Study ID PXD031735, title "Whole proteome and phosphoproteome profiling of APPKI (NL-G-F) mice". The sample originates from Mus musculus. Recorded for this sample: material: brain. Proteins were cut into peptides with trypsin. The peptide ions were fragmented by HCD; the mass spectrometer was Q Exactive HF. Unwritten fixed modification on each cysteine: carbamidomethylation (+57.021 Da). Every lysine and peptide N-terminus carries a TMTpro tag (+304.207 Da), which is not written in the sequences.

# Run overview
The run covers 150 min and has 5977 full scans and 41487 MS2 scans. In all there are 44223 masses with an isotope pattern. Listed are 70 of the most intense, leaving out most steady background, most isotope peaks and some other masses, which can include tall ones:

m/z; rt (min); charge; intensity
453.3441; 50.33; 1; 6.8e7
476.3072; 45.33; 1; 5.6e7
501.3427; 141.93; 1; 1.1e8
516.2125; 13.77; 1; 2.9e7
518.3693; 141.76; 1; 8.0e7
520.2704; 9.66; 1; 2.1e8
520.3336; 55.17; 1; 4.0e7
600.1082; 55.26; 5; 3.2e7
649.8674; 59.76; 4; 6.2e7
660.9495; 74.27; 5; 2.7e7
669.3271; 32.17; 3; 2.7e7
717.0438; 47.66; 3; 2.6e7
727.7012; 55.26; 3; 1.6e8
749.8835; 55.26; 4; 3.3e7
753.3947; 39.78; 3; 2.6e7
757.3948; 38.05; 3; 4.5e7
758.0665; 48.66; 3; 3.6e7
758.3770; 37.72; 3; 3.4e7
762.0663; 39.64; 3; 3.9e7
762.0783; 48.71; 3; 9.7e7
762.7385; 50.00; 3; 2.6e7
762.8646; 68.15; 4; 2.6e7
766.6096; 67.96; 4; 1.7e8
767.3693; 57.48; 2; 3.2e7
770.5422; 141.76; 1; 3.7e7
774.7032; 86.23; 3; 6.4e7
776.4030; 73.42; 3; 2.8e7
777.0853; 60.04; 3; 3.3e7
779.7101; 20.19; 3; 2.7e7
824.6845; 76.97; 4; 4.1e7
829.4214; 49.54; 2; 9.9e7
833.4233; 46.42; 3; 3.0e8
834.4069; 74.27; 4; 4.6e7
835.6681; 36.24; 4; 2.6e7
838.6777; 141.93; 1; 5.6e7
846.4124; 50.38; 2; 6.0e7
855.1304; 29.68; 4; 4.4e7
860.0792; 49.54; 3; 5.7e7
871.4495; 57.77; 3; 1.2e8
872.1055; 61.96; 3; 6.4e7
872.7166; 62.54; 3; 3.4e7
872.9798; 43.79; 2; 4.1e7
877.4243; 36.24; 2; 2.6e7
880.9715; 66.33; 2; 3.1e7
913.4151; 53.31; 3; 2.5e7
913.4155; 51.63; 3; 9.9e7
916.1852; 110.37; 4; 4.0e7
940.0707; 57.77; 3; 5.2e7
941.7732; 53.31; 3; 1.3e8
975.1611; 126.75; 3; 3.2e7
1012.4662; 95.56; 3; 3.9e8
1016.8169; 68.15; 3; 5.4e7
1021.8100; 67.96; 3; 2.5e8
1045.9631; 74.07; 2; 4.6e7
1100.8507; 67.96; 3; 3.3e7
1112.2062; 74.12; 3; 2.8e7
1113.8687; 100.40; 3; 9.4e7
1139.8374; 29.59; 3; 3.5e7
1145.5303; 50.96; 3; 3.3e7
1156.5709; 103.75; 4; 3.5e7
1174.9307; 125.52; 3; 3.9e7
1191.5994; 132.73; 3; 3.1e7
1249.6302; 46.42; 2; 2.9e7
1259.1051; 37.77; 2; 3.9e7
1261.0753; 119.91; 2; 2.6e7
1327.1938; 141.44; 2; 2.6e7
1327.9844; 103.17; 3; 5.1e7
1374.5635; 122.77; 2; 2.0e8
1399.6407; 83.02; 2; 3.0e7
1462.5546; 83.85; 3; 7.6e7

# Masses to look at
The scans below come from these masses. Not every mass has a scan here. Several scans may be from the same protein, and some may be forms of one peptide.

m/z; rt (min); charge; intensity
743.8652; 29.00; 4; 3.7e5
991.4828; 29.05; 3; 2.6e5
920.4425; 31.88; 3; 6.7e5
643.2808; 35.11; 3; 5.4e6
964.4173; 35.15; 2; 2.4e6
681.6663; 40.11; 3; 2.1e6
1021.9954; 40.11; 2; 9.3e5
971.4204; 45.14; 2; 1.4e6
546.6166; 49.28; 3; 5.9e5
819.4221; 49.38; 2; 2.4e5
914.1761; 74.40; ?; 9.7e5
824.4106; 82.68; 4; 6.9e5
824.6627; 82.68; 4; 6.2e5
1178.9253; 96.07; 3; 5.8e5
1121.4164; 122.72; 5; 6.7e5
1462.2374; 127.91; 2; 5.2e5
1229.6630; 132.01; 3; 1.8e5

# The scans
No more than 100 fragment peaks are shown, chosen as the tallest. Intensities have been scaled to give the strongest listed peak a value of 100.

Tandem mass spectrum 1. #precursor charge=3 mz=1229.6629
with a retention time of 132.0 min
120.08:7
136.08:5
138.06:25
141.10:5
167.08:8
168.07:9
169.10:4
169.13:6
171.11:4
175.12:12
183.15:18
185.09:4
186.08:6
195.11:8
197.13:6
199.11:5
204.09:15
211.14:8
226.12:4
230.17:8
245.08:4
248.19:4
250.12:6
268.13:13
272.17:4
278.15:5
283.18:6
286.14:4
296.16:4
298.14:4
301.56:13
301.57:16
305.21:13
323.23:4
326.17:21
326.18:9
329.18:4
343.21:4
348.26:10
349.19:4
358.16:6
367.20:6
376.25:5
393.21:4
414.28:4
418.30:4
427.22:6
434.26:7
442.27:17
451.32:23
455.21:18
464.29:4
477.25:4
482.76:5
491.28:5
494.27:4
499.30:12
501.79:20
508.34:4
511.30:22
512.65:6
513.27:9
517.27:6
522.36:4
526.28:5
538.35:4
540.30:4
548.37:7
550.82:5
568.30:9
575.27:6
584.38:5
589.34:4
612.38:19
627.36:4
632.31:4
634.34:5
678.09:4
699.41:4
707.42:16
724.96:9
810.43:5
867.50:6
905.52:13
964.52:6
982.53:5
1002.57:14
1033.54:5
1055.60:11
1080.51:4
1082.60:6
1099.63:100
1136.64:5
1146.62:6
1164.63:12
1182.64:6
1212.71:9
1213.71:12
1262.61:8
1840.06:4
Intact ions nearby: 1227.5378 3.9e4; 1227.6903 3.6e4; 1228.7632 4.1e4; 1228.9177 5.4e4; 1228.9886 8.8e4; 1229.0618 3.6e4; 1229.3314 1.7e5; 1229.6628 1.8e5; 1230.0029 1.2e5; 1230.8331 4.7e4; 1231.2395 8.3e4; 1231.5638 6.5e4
Best candidate: HGLSS[+79.9663]VDSLPLDELPSTVQLLPPPTPVPAPAR at M+2
Reliability: favoured
Close rivals: HGLS[+79.9663]SVDSLPLDELPSTVQLLPPPTPVPAPAR at M+2, outside chance
Protein: Proline-rich transmembrane protein 3 (Prrt3, Q6PE13)
Peaks accounted for (first sequence): 175.12 [y1], 343.21 [y3], 511.30 [y5], 707.42 [y7], 905.52 [y9], 1002.57 [y10], 501.79 [y10 2+], 1099.63 [y11], 1212.71 [y12], 442.27 [b1], 499.30 [b2], 612.38 [b3], 699.41 [b4], 1080.51 [b7], 326.18 [y3-NH3], 494.27 [y5-NH3], 1082.60 [y11-NH3], 867.50 [b6-H3PO4], 434.26 [b6-H3PO4 2+], 982.53 [b7-H3PO4], 575.27 [b8-H2O 2+], 1182.64 [b9-H3PO4], 1262.61 [b9-H2O], 414.28 [a1], 584.38 [a3], 268.13 [int(PST-H2O)], 278.15 [int(PPT-H2O)], 286.14 [int(PST)], 296.16 [int(PPT)], 326.17 [int(PLD)], 329.18 [int(TVQ)], 358.16 [int(LDE)], 393.21 [int(PPPT)], 427.22 [int(ELPS)], 455.21 [int(PLDE)], 513.27 [int(PSTVQ)], 568.30 [int(PLDEL)], 589.34 [int(PPPTPV)], 305.21 [whole tag], 1213.71 [y12 iso1]

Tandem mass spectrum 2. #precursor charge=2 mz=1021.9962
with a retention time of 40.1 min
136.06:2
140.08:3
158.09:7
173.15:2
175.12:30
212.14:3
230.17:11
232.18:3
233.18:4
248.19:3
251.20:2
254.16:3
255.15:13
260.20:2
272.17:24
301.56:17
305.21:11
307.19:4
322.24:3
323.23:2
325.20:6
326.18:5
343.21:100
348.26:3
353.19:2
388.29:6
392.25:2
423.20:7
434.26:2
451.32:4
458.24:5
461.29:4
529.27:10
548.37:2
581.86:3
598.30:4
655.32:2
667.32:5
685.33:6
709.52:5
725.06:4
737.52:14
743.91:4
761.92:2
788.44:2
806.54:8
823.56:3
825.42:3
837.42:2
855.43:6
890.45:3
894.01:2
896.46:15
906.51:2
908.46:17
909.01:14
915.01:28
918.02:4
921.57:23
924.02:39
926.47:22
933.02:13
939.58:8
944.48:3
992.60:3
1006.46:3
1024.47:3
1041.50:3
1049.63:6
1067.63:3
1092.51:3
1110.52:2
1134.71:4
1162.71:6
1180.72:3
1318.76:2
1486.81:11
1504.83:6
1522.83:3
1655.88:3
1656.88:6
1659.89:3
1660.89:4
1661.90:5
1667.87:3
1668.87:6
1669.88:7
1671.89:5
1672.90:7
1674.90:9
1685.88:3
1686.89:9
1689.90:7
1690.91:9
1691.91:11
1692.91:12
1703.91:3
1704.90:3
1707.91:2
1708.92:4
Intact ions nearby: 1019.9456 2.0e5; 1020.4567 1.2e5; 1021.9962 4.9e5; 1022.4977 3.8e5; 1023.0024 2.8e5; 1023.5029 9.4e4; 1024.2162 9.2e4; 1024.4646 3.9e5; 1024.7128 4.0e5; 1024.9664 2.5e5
Best candidate: KS[+79.9663]DAGISS[+79.9663]ADAPR
Reliability: probable
Close rivals: KS[+79.9663]DAGIS[+79.9663]SADAPR, outside chance
Protein: Leucine-rich repeat and immunoglobulin-like domain-containing nogo receptor-interacting protein 1 (Lingo1, Q9D1T0)
Peaks accounted for (first sequence): 175.12 [y1], 272.17 [y2], 343.21 [y3], 458.24 [y4], 529.27 [y5], 737.52 [b1], 158.09 [y1-NH3], 254.16 [y2-H2O], 255.15 [y2-NH3], 325.20 [y3-H2O], 326.18 [y3-NH3], 598.30 [y6-H3PO4], 685.33 [y7-H3PO4], 855.43 [y9-H3PO4], 926.47 [y10-H3PO4], 1041.50 [y11-H3PO4], 806.54 [b2-H3PO4], 921.57 [b3-H3PO4], 992.60 [b4-H3PO4], 1049.63 [b5-H3PO4], 1162.71 [b6-H3PO4], 581.86 [b6-H3PO4 2+], 837.42 [b11-H3PO4 2+], 709.52 [a1], 305.21 [whole tag]

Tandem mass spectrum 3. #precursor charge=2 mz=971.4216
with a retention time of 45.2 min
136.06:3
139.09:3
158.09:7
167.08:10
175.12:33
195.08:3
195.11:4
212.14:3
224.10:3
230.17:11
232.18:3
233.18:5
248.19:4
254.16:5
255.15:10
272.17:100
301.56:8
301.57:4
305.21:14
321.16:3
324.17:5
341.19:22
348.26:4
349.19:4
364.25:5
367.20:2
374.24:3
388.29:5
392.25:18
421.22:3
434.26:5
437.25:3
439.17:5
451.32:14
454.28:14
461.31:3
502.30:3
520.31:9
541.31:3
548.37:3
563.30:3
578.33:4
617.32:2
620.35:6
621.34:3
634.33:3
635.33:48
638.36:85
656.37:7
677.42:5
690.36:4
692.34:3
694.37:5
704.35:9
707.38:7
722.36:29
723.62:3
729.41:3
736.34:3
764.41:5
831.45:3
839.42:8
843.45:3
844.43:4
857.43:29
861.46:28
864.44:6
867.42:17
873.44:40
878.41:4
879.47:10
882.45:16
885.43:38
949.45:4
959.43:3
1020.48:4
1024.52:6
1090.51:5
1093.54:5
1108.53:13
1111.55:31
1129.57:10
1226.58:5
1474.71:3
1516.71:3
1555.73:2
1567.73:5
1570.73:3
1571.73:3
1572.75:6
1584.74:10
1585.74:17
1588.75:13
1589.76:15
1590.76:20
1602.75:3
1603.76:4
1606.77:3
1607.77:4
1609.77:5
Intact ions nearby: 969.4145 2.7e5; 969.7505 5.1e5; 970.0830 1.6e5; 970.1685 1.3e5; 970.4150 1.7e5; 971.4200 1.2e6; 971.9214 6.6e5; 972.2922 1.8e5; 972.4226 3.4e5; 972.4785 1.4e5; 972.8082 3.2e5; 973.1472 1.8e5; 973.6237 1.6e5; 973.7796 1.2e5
Best candidate: SQDSYPGS[+79.9663]PSLS[+79.9663]PR
Reliability: secure
Close rivals: none
Protein: Ran-binding protein 10 (Ranbp10, Q6VN19)
Peaks accounted for: 175.12 [y1], 272.17 [y2], 439.17 [y3], 736.34 [y6], 392.25 [b1], 520.31 [b2], 635.33 [b3], 722.36 [b4], 885.43 [b5], 158.09 [y1-NH3], 254.16 [y2-H2O], 255.15 [y2-NH3], 341.19 [y3-H3PO4], 454.28 [y4-H3PO4], 541.31 [y5-H3PO4], 638.36 [y6-H3PO4], 959.43 [y9-H3PO4], 502.30 [b2-H2O], 617.32 [b3-H2O], 704.35 [b4-H2O], 867.42 [b5-H2O], 1108.53 [b8-H3PO4], 364.25 [a1], 694.37 [a4], 857.43 [a5], 305.21 [whole tag]

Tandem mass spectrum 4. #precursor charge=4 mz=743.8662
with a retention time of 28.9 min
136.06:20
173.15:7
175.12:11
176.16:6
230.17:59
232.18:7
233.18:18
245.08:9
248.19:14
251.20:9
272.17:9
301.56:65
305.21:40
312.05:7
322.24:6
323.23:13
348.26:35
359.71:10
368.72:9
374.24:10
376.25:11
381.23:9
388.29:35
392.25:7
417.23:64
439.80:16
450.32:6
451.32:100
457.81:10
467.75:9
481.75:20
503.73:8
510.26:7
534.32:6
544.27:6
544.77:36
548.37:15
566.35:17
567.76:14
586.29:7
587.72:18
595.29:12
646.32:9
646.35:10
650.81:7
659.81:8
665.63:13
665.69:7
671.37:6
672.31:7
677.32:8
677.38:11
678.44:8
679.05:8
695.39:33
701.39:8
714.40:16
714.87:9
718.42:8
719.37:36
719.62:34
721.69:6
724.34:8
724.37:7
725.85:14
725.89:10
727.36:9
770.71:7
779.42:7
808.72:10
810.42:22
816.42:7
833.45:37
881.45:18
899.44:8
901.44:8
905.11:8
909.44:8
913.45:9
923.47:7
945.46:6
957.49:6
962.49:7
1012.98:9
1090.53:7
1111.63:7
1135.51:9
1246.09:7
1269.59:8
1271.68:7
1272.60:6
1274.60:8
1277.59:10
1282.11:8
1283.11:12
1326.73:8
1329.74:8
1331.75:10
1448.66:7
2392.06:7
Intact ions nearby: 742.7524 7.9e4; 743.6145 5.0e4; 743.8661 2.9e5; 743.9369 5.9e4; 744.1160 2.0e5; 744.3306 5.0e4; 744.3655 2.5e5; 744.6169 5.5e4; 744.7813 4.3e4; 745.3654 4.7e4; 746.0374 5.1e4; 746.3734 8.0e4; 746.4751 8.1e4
Best candidate: GRAEDEGS[+79.9663]TEEGGKADEDK
Reliability: probable
Close rivals: none
Protein: Transcription elongation factor A protein-like 5 (Tceal5, Q8CCT4)
Peaks accounted for: 451.32 [y1], 566.35 [y2], 695.39 [y3], 810.42 [y4], 881.45 [y5], 714.40 [y8 2+], 718.42 [b4], 359.71 [b4 2+], 833.45 [b5], 417.23 [b5 2+], 962.49 [b6], 481.75 [b6 2+], 510.26 [b7 2+], 677.38 [y3-H2O], 701.39 [b4-NH3], 816.42 [b5-NH3], 945.46 [b6-NH3], 544.77 [b8-H3PO4 2+], 595.29 [b9-H3PO4 2+], 659.81 [b10-H3PO4 2+], 724.34 [b11-H3PO4 2+], 1090.53 [b16-H3PO4 2+], 719.37 [p-H3PO4 4+], 305.21 [whole tag], 719.62 [p-H3PO4 4+ iso1]

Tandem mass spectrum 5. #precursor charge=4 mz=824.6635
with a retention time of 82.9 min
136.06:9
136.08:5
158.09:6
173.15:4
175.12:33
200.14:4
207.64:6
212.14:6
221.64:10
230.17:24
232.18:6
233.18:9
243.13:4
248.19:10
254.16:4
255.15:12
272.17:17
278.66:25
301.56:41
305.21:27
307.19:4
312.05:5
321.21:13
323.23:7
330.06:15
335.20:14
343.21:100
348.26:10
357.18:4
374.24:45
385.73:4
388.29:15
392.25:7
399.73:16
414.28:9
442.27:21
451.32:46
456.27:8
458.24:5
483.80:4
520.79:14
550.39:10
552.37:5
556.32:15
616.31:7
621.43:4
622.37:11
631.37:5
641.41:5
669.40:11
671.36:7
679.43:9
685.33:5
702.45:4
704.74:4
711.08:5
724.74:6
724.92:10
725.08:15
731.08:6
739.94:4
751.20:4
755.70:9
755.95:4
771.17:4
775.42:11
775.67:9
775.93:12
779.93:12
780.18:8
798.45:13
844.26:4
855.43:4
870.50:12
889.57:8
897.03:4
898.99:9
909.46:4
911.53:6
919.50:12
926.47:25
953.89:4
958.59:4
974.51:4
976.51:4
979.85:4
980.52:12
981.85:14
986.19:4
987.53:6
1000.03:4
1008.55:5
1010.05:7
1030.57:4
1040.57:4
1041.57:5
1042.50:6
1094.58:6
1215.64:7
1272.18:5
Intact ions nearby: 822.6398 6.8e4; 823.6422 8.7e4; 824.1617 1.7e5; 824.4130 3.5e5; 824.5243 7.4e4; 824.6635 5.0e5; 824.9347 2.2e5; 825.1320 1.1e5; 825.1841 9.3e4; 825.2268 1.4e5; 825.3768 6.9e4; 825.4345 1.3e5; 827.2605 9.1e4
Best candidate: HNIEIEY[+79.9663]VPRKSDAGIS[+79.9663]SADAPR at M+2
Reliability: uncertain
Close rivals: HNIEIEYVPRKS[+79.9663]DAGIS[+79.9663]SADAPR at M+2, uncertain
Protein: Leucine-rich repeat and immunoglobulin-like domain-containing nogo receptor-interacting protein 1 (Lingo1, Q9D1T0)
Peaks accounted for (first sequence): 175.12 [y1], 272.17 [y2], 343.21 [y3], 458.24 [y4], 616.31 [y6], 442.27 [b1], 221.64 [b1 2+], 556.32 [b2], 278.66 [b2 2+], 669.40 [b3], 335.20 [b3 2+], 798.45 [b4], 399.73 [b4 2+], 911.53 [b5], 456.27 [b5 2+], 1040.57 [b6], 520.79 [b6 2+], 158.09 [y1-NH3], 254.16 [y2-H2O], 255.15 [y2-NH3], 685.33 [y7-H3PO4], 855.43 [y9-H3PO4], 926.47 [y10-H3PO4], 414.28 [a1], 641.41 [a3], 357.18 [int(NIE)], 136.08 [immonium Y], 305.21 [whole tag], 1041.57 [b6 iso1]

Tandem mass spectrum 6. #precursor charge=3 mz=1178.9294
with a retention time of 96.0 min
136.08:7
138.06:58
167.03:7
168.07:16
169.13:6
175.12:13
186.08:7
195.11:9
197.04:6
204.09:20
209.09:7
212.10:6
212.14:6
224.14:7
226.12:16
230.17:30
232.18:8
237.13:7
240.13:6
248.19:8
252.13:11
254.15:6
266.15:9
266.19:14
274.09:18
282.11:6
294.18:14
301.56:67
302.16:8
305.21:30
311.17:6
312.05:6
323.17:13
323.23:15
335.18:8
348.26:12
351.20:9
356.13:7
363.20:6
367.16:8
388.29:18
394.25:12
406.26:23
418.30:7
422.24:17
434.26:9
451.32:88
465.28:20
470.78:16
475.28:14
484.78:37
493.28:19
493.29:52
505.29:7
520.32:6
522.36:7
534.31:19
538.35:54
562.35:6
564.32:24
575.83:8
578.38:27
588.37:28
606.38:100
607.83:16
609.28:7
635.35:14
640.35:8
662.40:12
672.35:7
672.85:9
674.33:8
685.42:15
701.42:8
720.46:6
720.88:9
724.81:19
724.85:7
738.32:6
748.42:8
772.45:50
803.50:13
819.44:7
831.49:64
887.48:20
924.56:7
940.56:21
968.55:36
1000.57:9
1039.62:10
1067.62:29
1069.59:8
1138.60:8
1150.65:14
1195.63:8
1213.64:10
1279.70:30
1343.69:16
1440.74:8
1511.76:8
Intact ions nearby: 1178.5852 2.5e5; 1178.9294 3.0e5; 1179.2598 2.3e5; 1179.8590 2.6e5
Best candidate: TSLPQHVM[+15.9949]EPPVGAAAAGTSGSS[+79.9663]LDSFSK at M+1
Reliability: favoured
Close rivals: TSLPQHVM[+15.9949]EPPVGAAAAGTSGS[+79.9663]SLDSFSK at M+1, outside chance
Protein: Proline-rich transmembrane protein 3 (Prrt3, Q6PE13)
Peaks accounted for (first sequence): 451.32 [y1], 538.35 [y2], 685.42 [y3], 772.45 [y4], 887.48 [y5], 1000.57 [y6], 406.26 [b1], 493.29 [b2], 606.38 [b3], 831.49 [b5], 968.55 [b6], 484.78 [b6 2+], 1067.62 [b7], 534.31 [b7 2+], 607.83 [b8 2+], 1343.69 [b9], 672.35 [b9 2+], 720.88 [b10 2+], 1069.59 [y7-H3PO4], 1213.64 [y9-H3PO4], 475.28 [b2-H2O], 588.37 [b3-H2O], 1150.65 [b8-CH4SO], 1279.70 [b9-CH4SO], 578.38 [a3], 803.50 [a5], 940.56 [a6], 1039.62 [a7], 195.11 [int(PP)], 226.12 [int(PQ)], 237.13 [int(HV)], 254.15 [int(PVG)], 294.18 [int(PPV)], 351.20 [int(PPVG)], 422.24 [int(PPVGA)], 493.28 [int(PPVGAA)], 609.28 [int(PQHVM[+15.9949])], 738.32 [int(PQHVM[+15.9949]E)], 305.21 [whole tag], 672.85 [b9 2+ iso1]

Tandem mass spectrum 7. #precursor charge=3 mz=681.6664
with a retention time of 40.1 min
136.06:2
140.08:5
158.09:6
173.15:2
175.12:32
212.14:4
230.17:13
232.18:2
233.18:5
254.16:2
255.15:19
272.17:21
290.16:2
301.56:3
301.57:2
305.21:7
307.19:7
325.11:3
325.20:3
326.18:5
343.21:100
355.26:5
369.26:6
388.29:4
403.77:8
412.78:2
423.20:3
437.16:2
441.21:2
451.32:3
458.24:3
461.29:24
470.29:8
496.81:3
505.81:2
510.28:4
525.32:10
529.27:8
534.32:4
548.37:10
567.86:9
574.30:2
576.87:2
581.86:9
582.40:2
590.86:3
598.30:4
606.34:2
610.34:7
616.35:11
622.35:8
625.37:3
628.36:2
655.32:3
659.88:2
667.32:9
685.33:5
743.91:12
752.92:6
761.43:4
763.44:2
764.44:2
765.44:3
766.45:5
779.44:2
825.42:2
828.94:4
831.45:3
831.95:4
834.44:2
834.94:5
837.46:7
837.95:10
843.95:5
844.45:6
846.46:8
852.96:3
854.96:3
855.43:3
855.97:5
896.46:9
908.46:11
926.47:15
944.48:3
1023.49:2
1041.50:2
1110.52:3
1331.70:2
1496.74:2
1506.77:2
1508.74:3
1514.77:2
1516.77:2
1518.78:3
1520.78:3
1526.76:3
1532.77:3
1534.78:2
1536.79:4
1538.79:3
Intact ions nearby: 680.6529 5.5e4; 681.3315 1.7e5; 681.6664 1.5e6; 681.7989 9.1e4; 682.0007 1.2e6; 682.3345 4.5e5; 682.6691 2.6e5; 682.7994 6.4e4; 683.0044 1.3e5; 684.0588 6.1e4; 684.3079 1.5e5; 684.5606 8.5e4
Same neutral mass as scan 2, at another charge and at about the same time. Recurring here: scan 2's y1, y2, y3, y4 and y5.
Best candidate: KS[+79.9663]DAGISS[+79.9663]ADAPR
Reliability: probable
Close rivals: none
Protein: Leucine-rich repeat and immunoglobulin-like domain-containing nogo receptor-interacting protein 1 (Lingo1, Q9D1T0)
Peaks accounted for: 175.12 [y1], 272.17 [y2], 343.21 [y3], 458.24 [y4], 529.27 [y5], 369.26 [b1 2+], 510.28 [b3 2+], 574.30 [b5 2+], 158.09 [y1-NH3], 254.16 [y2-H2O], 255.15 [y2-NH3], 325.20 [y3-H2O], 326.18 [y3-NH3], 441.21 [y4-NH3], 598.30 [y6-H3PO4], 685.33 [y7-H3PO4], 855.43 [y9-H3PO4], 926.47 [y10-H3PO4], 1041.50 [y11-H3PO4], 403.77 [b2-H3PO4 2+], 461.29 [b3-H3PO4 2+], 496.81 [b4-H3PO4 2+], 525.32 [b5-H3PO4 2+], 581.86 [b6-H3PO4 2+], 625.37 [b7-H3PO4 2+], 305.21 [whole tag]

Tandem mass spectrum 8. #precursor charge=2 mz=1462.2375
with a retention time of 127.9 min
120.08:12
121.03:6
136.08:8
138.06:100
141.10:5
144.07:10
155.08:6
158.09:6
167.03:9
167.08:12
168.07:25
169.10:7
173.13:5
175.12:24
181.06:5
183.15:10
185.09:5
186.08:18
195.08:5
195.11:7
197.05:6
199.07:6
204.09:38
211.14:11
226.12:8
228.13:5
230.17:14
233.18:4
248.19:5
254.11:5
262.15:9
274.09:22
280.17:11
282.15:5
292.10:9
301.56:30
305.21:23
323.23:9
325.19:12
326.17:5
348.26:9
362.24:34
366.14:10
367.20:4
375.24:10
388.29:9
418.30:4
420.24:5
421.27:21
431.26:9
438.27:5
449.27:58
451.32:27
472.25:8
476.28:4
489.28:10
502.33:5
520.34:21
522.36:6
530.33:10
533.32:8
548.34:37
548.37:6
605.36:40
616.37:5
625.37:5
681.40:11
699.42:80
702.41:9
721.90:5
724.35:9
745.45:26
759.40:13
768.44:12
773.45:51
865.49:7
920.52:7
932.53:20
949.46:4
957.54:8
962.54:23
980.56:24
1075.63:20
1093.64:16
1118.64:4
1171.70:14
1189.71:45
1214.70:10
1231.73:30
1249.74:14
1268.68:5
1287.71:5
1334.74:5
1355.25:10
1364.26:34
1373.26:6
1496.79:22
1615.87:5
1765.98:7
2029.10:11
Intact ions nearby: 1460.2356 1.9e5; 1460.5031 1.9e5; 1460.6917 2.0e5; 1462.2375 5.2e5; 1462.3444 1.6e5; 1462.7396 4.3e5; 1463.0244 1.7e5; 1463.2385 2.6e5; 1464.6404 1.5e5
Best candidate: GSVGPAPSLS[+79.9663]ELDLRPPS[+79.9663]PINLSR
Reliability: favoured
Close rivals: GSVGPAPS[+79.9663]LSELDLRPPS[+79.9663]PINLSR, outside chance
Protein: Proline-rich transmembrane protein 3 (Prrt3, Q6PE13)
Peaks accounted for (first sequence): 175.12 [y1], 262.15 [y2], 375.24 [y3], 489.28 [y4], 699.42 [y6], 362.24 [b1], 449.27 [b2], 548.34 [b3], 605.36 [b4], 702.41 [b5], 773.45 [b6], 957.54 [b8], 158.09 [y1-NH3], 472.25 [y4-NH3], 681.40 [y6-H2O], 768.44 [y7-H3PO4], 865.49 [y8-H3PO4], 962.54 [y9-H3PO4], 1118.64 [y10-H3PO4], 1231.73 [y11-H3PO4], 431.26 [b2-H2O], 530.33 [b3-H2O], 1268.68 [b11-H3PO4], 1496.79 [b13-H3PO4], 1765.98 [b15-H3PO4], 980.56 [b17-H3PO4 2+], 421.27 [a2], 520.34 [a3], 745.45 [a6], 141.10 [int(PA-CO)], 155.08 [int(GP)], 167.08 [int(PS-H2O)], 169.10 [int(PA)], 183.15 [int(PI-CO)], 185.09 [int(PS)], 195.11 [int(PP)], 211.14 [int(PI)], 226.12 [int(GPA)], 228.13 [int(IN)], 325.19 [int(PIN)], 438.27 [int(PINL)], 305.21 [whole tag]

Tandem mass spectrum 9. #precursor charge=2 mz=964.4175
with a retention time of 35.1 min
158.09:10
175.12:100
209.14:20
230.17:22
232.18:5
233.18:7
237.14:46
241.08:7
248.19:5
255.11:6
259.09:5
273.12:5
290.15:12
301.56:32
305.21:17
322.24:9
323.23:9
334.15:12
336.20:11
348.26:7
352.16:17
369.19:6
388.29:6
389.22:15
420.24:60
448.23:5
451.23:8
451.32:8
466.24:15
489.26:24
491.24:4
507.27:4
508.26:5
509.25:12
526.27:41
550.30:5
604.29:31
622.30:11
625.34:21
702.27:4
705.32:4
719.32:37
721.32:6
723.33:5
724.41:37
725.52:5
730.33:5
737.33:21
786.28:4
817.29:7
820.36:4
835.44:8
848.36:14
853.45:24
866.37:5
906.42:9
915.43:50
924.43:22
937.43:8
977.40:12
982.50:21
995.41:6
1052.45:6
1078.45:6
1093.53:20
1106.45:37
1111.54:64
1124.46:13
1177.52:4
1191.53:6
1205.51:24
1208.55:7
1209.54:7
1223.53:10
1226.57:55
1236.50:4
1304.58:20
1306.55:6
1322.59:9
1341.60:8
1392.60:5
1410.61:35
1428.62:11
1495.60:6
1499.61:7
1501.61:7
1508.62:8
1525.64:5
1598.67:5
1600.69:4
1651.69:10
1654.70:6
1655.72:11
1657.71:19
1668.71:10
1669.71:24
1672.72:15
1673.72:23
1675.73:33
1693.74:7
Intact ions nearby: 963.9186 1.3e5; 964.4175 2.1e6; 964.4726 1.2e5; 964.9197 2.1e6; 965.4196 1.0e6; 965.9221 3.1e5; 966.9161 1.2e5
Best candidate: DS[+79.9663]DDEEEVVHVDR
Reliability: secure
Close rivals: none
Protein: Syntaxin-1B (Stx1b, P61264)
Peaks accounted for: 175.12 [y1], 290.15 [y2], 389.22 [y3], 526.27 [y4], 625.34 [y5], 724.41 [y6], 853.45 [y7], 982.50 [y8], 1111.54 [y9], 1226.57 [y10], 1341.60 [y11], 420.24 [b1], 702.27 [b3], 817.29 [b4], 158.09 [y1-NH3], 273.12 [y2-NH3], 508.26 [y4-H2O], 509.25 [y4-NH3], 835.44 [y7-H2O], 1093.53 [y9-H2O], 1208.55 [y10-H2O], 1209.54 [y10-NH3], 1410.61 [y12-H3PO4], 489.26 [b2-H3PO4], 604.29 [b3-H3PO4], 719.32 [b4-H3PO4], 848.36 [b5-H3PO4], 977.40 [b6-H3PO4], 1106.45 [b7-H3PO4], 1205.51 [b8-H3PO4], 1304.58 [b9-H3PO4], 721.32 [b10-H3PO4 2+], 915.43 [p-H3PO4 2+], 209.14 [int(VH-CO)], 237.14 [int(VH)], 241.08 [int(EE-H2O)], 259.09 [int(EE)], 336.20 [int(VVH)], 352.16 [int(HVD)], 451.23 [int(VHVD)], 305.21 [whole tag]

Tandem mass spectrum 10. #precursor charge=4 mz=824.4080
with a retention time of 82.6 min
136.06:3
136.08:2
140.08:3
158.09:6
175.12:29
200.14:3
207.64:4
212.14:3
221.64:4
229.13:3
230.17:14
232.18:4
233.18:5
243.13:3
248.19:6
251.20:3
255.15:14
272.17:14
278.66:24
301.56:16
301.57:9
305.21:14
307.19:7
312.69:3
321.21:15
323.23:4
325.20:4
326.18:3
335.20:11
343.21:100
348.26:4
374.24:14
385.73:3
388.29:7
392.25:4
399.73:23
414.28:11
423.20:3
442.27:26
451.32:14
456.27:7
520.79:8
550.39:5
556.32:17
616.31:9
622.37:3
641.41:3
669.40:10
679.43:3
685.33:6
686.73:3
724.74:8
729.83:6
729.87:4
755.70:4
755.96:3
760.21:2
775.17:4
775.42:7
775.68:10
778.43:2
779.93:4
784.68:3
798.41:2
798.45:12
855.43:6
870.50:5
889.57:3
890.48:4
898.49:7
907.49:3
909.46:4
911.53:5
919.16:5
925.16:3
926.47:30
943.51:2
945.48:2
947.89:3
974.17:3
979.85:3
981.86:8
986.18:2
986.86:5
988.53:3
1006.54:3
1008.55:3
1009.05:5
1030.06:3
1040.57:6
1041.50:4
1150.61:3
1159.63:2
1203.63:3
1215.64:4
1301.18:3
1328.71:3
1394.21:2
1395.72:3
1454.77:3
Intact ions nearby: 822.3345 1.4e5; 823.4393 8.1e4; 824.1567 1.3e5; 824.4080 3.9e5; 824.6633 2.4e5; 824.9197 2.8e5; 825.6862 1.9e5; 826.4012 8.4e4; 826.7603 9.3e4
Best candidate: HNIEIEYVPRKS[+79.9663]DAGIS[+79.9663]SADAPR at M+1
Reliability: favoured
Close rivals: HNIEIEY[+79.9663]VPRKSDAGIS[+79.9663]SADAPR at M+1, outside chance
Protein: Leucine-rich repeat and immunoglobulin-like domain-containing nogo receptor-interacting protein 1 (Lingo1, Q9D1T0)
Peaks accounted for (first sequence): 175.12 [y1], 272.17 [y2], 343.21 [y3], 616.31 [y6], 442.27 [b1], 221.64 [b1 2+], 556.32 [b2], 278.66 [b2 2+], 669.40 [b3], 335.20 [b3 2+], 798.45 [b4], 399.73 [b4 2+], 911.53 [b5], 456.27 [b5 2+], 1040.57 [b6], 520.79 [b6 2+], 1203.63 [b7], 778.43 [b10 2+], 158.09 [y1-NH3], 255.15 [y2-NH3], 325.20 [y3-H2O], 326.18 [y3-NH3], 685.33 [y7-H3PO4], 798.41 [y8-H3PO4], 855.43 [y9-H3PO4], 926.47 [y10-H3PO4], 1041.50 [y11-H3PO4], 414.28 [a1], 641.41 [a3], 243.13 [int(IE)], 136.08 [immonium Y], 305.21 [whole tag]

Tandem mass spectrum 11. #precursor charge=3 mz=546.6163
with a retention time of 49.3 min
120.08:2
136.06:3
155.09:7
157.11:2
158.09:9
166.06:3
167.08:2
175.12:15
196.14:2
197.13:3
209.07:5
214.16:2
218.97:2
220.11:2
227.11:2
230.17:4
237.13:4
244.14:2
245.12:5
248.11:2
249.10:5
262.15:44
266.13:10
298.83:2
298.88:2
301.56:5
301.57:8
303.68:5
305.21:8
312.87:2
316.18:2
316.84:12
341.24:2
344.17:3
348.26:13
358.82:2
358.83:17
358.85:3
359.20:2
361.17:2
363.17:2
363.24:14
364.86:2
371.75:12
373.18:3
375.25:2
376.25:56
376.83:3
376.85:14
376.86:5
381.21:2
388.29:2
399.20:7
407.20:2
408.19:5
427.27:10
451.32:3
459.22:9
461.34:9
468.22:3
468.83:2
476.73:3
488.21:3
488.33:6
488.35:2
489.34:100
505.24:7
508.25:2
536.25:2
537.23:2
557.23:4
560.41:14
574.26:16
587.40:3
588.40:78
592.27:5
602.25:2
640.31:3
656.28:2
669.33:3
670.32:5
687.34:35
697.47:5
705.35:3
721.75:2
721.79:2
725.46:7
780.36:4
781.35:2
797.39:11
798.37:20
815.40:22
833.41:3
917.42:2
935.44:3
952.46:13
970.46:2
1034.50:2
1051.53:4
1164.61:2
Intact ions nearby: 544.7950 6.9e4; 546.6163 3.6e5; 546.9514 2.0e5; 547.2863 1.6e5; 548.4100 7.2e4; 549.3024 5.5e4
Best candidate: ALVHQLS[+79.9663]NESR
Reliability: secure
Close rivals: none
Protein: Oxysterol-binding protein-related protein 3 (Osbpl3, Q9DBS9)
Peaks accounted for: 175.12 [y1], 262.15 [y2], 505.24 [y4], 376.25 [b1], 489.34 [b2], 588.40 [b3], 725.46 [b4], 363.24 [b4 2+], 427.27 [b5 2+], 157.11 [y1-H2O], 158.09 [y1-NH3], 244.14 [y2-H2O], 245.12 [y2-NH3], 373.18 [y3-H2O], 488.21 [y4-NH3], 574.26 [y5-H3PO4], 687.34 [y6-H3PO4], 344.17 [y6-H3PO4 2+], 815.40 [y7-H3PO4], 952.46 [y8-H3PO4], 476.73 [y8-H3PO4 2+], 1051.53 [y9-H3PO4], 1164.61 [y10-H3PO4], 348.26 [a1], 461.34 [a2], 560.41 [a3], 697.47 [a4], 237.13 [int(VH)], 266.13 [int(HQ)], 305.21 [whole tag]

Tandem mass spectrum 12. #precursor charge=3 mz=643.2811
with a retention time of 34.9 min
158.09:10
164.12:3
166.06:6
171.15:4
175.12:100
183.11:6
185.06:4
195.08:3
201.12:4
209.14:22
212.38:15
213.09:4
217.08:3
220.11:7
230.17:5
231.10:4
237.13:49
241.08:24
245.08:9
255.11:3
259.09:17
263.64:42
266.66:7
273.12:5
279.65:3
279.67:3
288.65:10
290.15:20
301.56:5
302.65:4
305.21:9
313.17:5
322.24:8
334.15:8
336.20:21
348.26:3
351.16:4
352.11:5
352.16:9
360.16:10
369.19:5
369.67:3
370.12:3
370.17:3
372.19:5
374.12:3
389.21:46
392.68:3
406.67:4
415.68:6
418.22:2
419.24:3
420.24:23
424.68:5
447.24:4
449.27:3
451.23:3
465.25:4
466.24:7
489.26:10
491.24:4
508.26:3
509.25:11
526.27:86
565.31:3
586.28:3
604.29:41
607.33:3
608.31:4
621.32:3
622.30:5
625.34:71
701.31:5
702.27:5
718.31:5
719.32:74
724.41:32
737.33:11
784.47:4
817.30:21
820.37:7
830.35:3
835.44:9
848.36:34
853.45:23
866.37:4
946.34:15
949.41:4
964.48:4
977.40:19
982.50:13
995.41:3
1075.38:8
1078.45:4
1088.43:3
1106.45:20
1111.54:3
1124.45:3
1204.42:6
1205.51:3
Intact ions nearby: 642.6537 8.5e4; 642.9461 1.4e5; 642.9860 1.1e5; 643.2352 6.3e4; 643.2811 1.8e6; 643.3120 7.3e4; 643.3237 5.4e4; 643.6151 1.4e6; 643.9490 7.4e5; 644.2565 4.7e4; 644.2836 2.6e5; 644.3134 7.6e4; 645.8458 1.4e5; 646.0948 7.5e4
Same neutral mass as scan 9, at another charge and at about the same time. Recurring here: that scan's y2, y3, y4, y5, y6, y7, y8 and y9.
Best candidate: DS[+79.9663]DDEEEVVHVDR
Reliability: secure
Close rivals: none
Protein: Syntaxin-1B (Stx1b, P61264)
Peaks accounted for: 175.12 [y1], 290.15 [y2], 389.21 [y3], 526.27 [y4], 263.64 [y4 2+], 625.34 [y5], 313.17 [y5 2+], 724.41 [y6], 853.45 [y7], 982.50 [y8], 1111.54 [y9], 420.24 [b1], 702.27 [b3], 817.30 [b4], 946.34 [b5], 1075.38 [b6], 1204.42 [b7], 158.09 [y1-NH3], 273.12 [y2-NH3], 372.19 [y3-NH3], 508.26 [y4-H2O], 509.25 [y4-NH3], 607.33 [y5-H2O], 608.31 [y5-NH3], 835.44 [y7-H2O], 418.22 [y7-H2O 2+], 964.48 [y8-H2O], 489.26 [b2-H3PO4], 604.29 [b3-H3PO4], 719.32 [b4-H3PO4], 848.36 [b5-H3PO4], 977.40 [b6-H3PO4], 1106.45 [b7-H3PO4], 1205.51 [b8-H3PO4], 209.14 [int(VH-CO)], 217.08 [int(DE-CO)], 231.10 [int(EE-CO)], 237.13 [int(VH)], 241.08 [int(EE-H2O)], 245.08 [int(DE)], 259.09 [int(EE)], 336.20 [int(VVH)], 352.16 [int(HVD)], 374.12 [int(DEE)], 451.23 [int(VHVD)], 465.25 [int(EVVH)], 305.21 [whole tag]

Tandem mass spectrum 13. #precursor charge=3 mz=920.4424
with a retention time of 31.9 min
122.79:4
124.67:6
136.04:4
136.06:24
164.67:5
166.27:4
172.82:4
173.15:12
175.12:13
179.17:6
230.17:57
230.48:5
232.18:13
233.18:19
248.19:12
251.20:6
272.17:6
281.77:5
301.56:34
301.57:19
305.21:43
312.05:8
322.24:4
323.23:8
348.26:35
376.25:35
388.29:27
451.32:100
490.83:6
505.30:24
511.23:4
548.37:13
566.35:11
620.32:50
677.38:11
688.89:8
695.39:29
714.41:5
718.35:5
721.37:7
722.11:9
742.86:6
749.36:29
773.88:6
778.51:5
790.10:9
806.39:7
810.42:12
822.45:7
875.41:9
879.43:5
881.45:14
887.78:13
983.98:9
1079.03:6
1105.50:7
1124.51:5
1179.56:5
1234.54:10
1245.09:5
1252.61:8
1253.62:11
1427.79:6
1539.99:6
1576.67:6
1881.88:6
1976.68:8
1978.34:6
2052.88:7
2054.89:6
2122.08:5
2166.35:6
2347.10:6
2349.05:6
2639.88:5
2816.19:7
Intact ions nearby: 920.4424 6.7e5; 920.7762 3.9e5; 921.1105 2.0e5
Compared with scan 4, this peptide measures about 213.13 Da lighter. The peaks in common include that scan's y1, y2, y3, y4, y5 and y8 2+. Shifted by that mass: scan 4's b4 to 505.30 (b2 here), b5 to 620.32 (b3 here), b6 to 749.36 (b4 here).
Best candidate: AEDEGS[+79.9663]TEEGGKADEDK
Reliability: favoured
Close rivals: AEDEGST[+79.9663]EEGGKADEDK, outside chance
Protein: Transcription elongation factor A protein-like 5 (Tceal5, Q8CCT4)
Peaks accounted for (first sequence): 451.32 [y1], 566.35 [y2], 695.39 [y3], 810.42 [y4], 881.45 [y5], 1427.79 [y8], 714.41 [y8 2+], 376.25 [b1], 505.30 [b2], 620.32 [b3], 749.36 [b4], 806.39 [b5], 677.38 [y3-H2O], 1079.03 [y15-H3PO4 2+], 875.41 [b6-H3PO4], 1105.50 [b8-H3PO4], 1234.54 [b9-H3PO4], 983.98 [b14-H3PO4 2+], 348.26 [a1], 721.37 [a4], 887.78 [p-H3PO4 3+], 305.21 [whole tag]

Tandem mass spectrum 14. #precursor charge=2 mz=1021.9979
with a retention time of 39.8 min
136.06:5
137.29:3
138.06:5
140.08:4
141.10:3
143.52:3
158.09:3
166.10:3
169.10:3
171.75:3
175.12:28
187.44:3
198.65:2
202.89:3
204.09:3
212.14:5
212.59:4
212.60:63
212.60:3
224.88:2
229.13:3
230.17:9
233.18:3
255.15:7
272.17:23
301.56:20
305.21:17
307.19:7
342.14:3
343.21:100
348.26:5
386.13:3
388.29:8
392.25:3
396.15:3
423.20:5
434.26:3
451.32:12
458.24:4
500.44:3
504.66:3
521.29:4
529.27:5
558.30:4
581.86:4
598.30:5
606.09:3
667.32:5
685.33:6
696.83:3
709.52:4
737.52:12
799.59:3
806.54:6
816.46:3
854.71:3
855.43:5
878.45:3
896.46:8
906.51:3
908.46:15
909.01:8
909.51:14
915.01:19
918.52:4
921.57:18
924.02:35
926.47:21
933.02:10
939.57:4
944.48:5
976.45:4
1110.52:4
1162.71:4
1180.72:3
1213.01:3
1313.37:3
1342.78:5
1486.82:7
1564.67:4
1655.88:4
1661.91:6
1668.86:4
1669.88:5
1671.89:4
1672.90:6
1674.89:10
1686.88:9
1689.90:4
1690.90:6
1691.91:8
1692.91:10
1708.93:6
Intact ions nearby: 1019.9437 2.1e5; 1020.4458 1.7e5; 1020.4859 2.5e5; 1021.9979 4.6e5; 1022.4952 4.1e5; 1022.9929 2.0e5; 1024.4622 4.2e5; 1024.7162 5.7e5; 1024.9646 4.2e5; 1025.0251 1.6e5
Same precursor as scan 2 and at about the same time. Recurring here: that scan's b1, y1, y2, y3, y4 and y5.
Best candidate: KS[+79.9663]DAGISS[+79.9663]ADAPR
Reliability: probable
Close rivals: KS[+79.9663]DAGIS[+79.9663]SADAPR, outside chance
Protein: Leucine-rich repeat and immunoglobulin-like domain-containing nogo receptor-interacting protein 1 (Lingo1, Q9D1T0)
Peaks accounted for (first sequence): 175.12 [y1], 272.17 [y2], 343.21 [y3], 458.24 [y4], 529.27 [y5], 737.52 [b1], 158.09 [y1-NH3], 255.15 [y2-NH3], 598.30 [y6-H3PO4], 685.33 [y7-H3PO4], 855.43 [y9-H3PO4], 926.47 [y10-H3PO4], 806.54 [b2-H3PO4], 921.57 [b3-H3PO4], 1162.71 [b6-H3PO4], 581.86 [b6-H3PO4 2+], 709.52 [a1], 305.21 [whole tag]

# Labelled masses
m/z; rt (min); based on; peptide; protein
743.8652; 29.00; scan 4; GRAEDEGS[+79.9663]TEEGGKADEDK; Tceal5
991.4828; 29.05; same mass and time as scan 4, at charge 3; GRAEDEGS[+79.9663]TEEGGKADEDK; Tceal5
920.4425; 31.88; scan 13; AEDEGS[+79.9663]TEEGGKADEDK (site uncertain); Tceal5
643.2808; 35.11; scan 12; DS[+79.9663]DDEEEVVHVDR; Stx1b
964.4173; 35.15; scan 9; DS[+79.9663]DDEEEVVHVDR; Stx1b
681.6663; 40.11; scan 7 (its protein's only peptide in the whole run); KS[+79.9663]DAGISS[+79.9663]ADAPR; Lingo1 (rests on one peptide)
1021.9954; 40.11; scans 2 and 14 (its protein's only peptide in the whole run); KS[+79.9663]DAGISS[+79.9663]ADAPR (site uncertain); Lingo1 (rests on one peptide)
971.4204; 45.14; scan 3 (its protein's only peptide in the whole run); SQDSYPGS[+79.9663]PSLS[+79.9663]PR; Ranbp10 (rests on one peptide)
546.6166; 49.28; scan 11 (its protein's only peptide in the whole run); ALVHQLS[+79.9663]NESR; Osbpl3 (rests on one peptide)
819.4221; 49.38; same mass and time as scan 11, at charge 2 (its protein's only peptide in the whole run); ALVHQLS[+79.9663]NESR; Osbpl3 (rests on one peptide)
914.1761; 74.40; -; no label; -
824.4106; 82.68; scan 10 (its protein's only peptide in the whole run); HNIEIEYVPRKS[+79.9663]DAGIS[+79.9663]SADAPR at M+1 (site uncertain); Lingo1 (rests on one peptide)
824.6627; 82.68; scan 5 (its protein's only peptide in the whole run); HNIEIEY[+79.9663]VPRKSDAGIS[+79.9663]SADAPR at M+2 (site uncertain); Lingo1 (rests on one peptide)
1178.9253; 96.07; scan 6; TSLPQHVM[+15.9949]EPPVGAAAAGTSGSS[+79.9663]LDSFSK at M+1 (site uncertain); Prrt3
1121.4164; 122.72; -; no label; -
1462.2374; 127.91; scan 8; GSVGPAPSLS[+79.9663]ELDLRPPS[+79.9663]PINLSR (site uncertain); Prrt3
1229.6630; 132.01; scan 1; HGLSS[+79.9663]VDSLPLDELPSTVQLLPPPTPVPAPAR at M+2 (site uncertain); Prrt3

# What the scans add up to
- Scans 1, 6 and 8: 3 peptides of Proline-rich transmembrane protein 3 (Prrt3, Q6PE13). These scans cover residues 782-805, 873-901 and 913-944 of its 971 residues.
- Scans 2, 5, 7, 10 and 14: 2 peptides of Leucine-rich repeat and immunoglobulin-like domain-containing nogo receptor-interacting protein 1 (Lingo1, Q9D1T0). These scans cover residues 585-607 of its 614 residues.
- Scans 4 and 13: 2 peptides of Transcription elongation factor A protein-like 5 (Tceal5, Q8CCT4). These scans cover residues 16-34 of its 200 residues.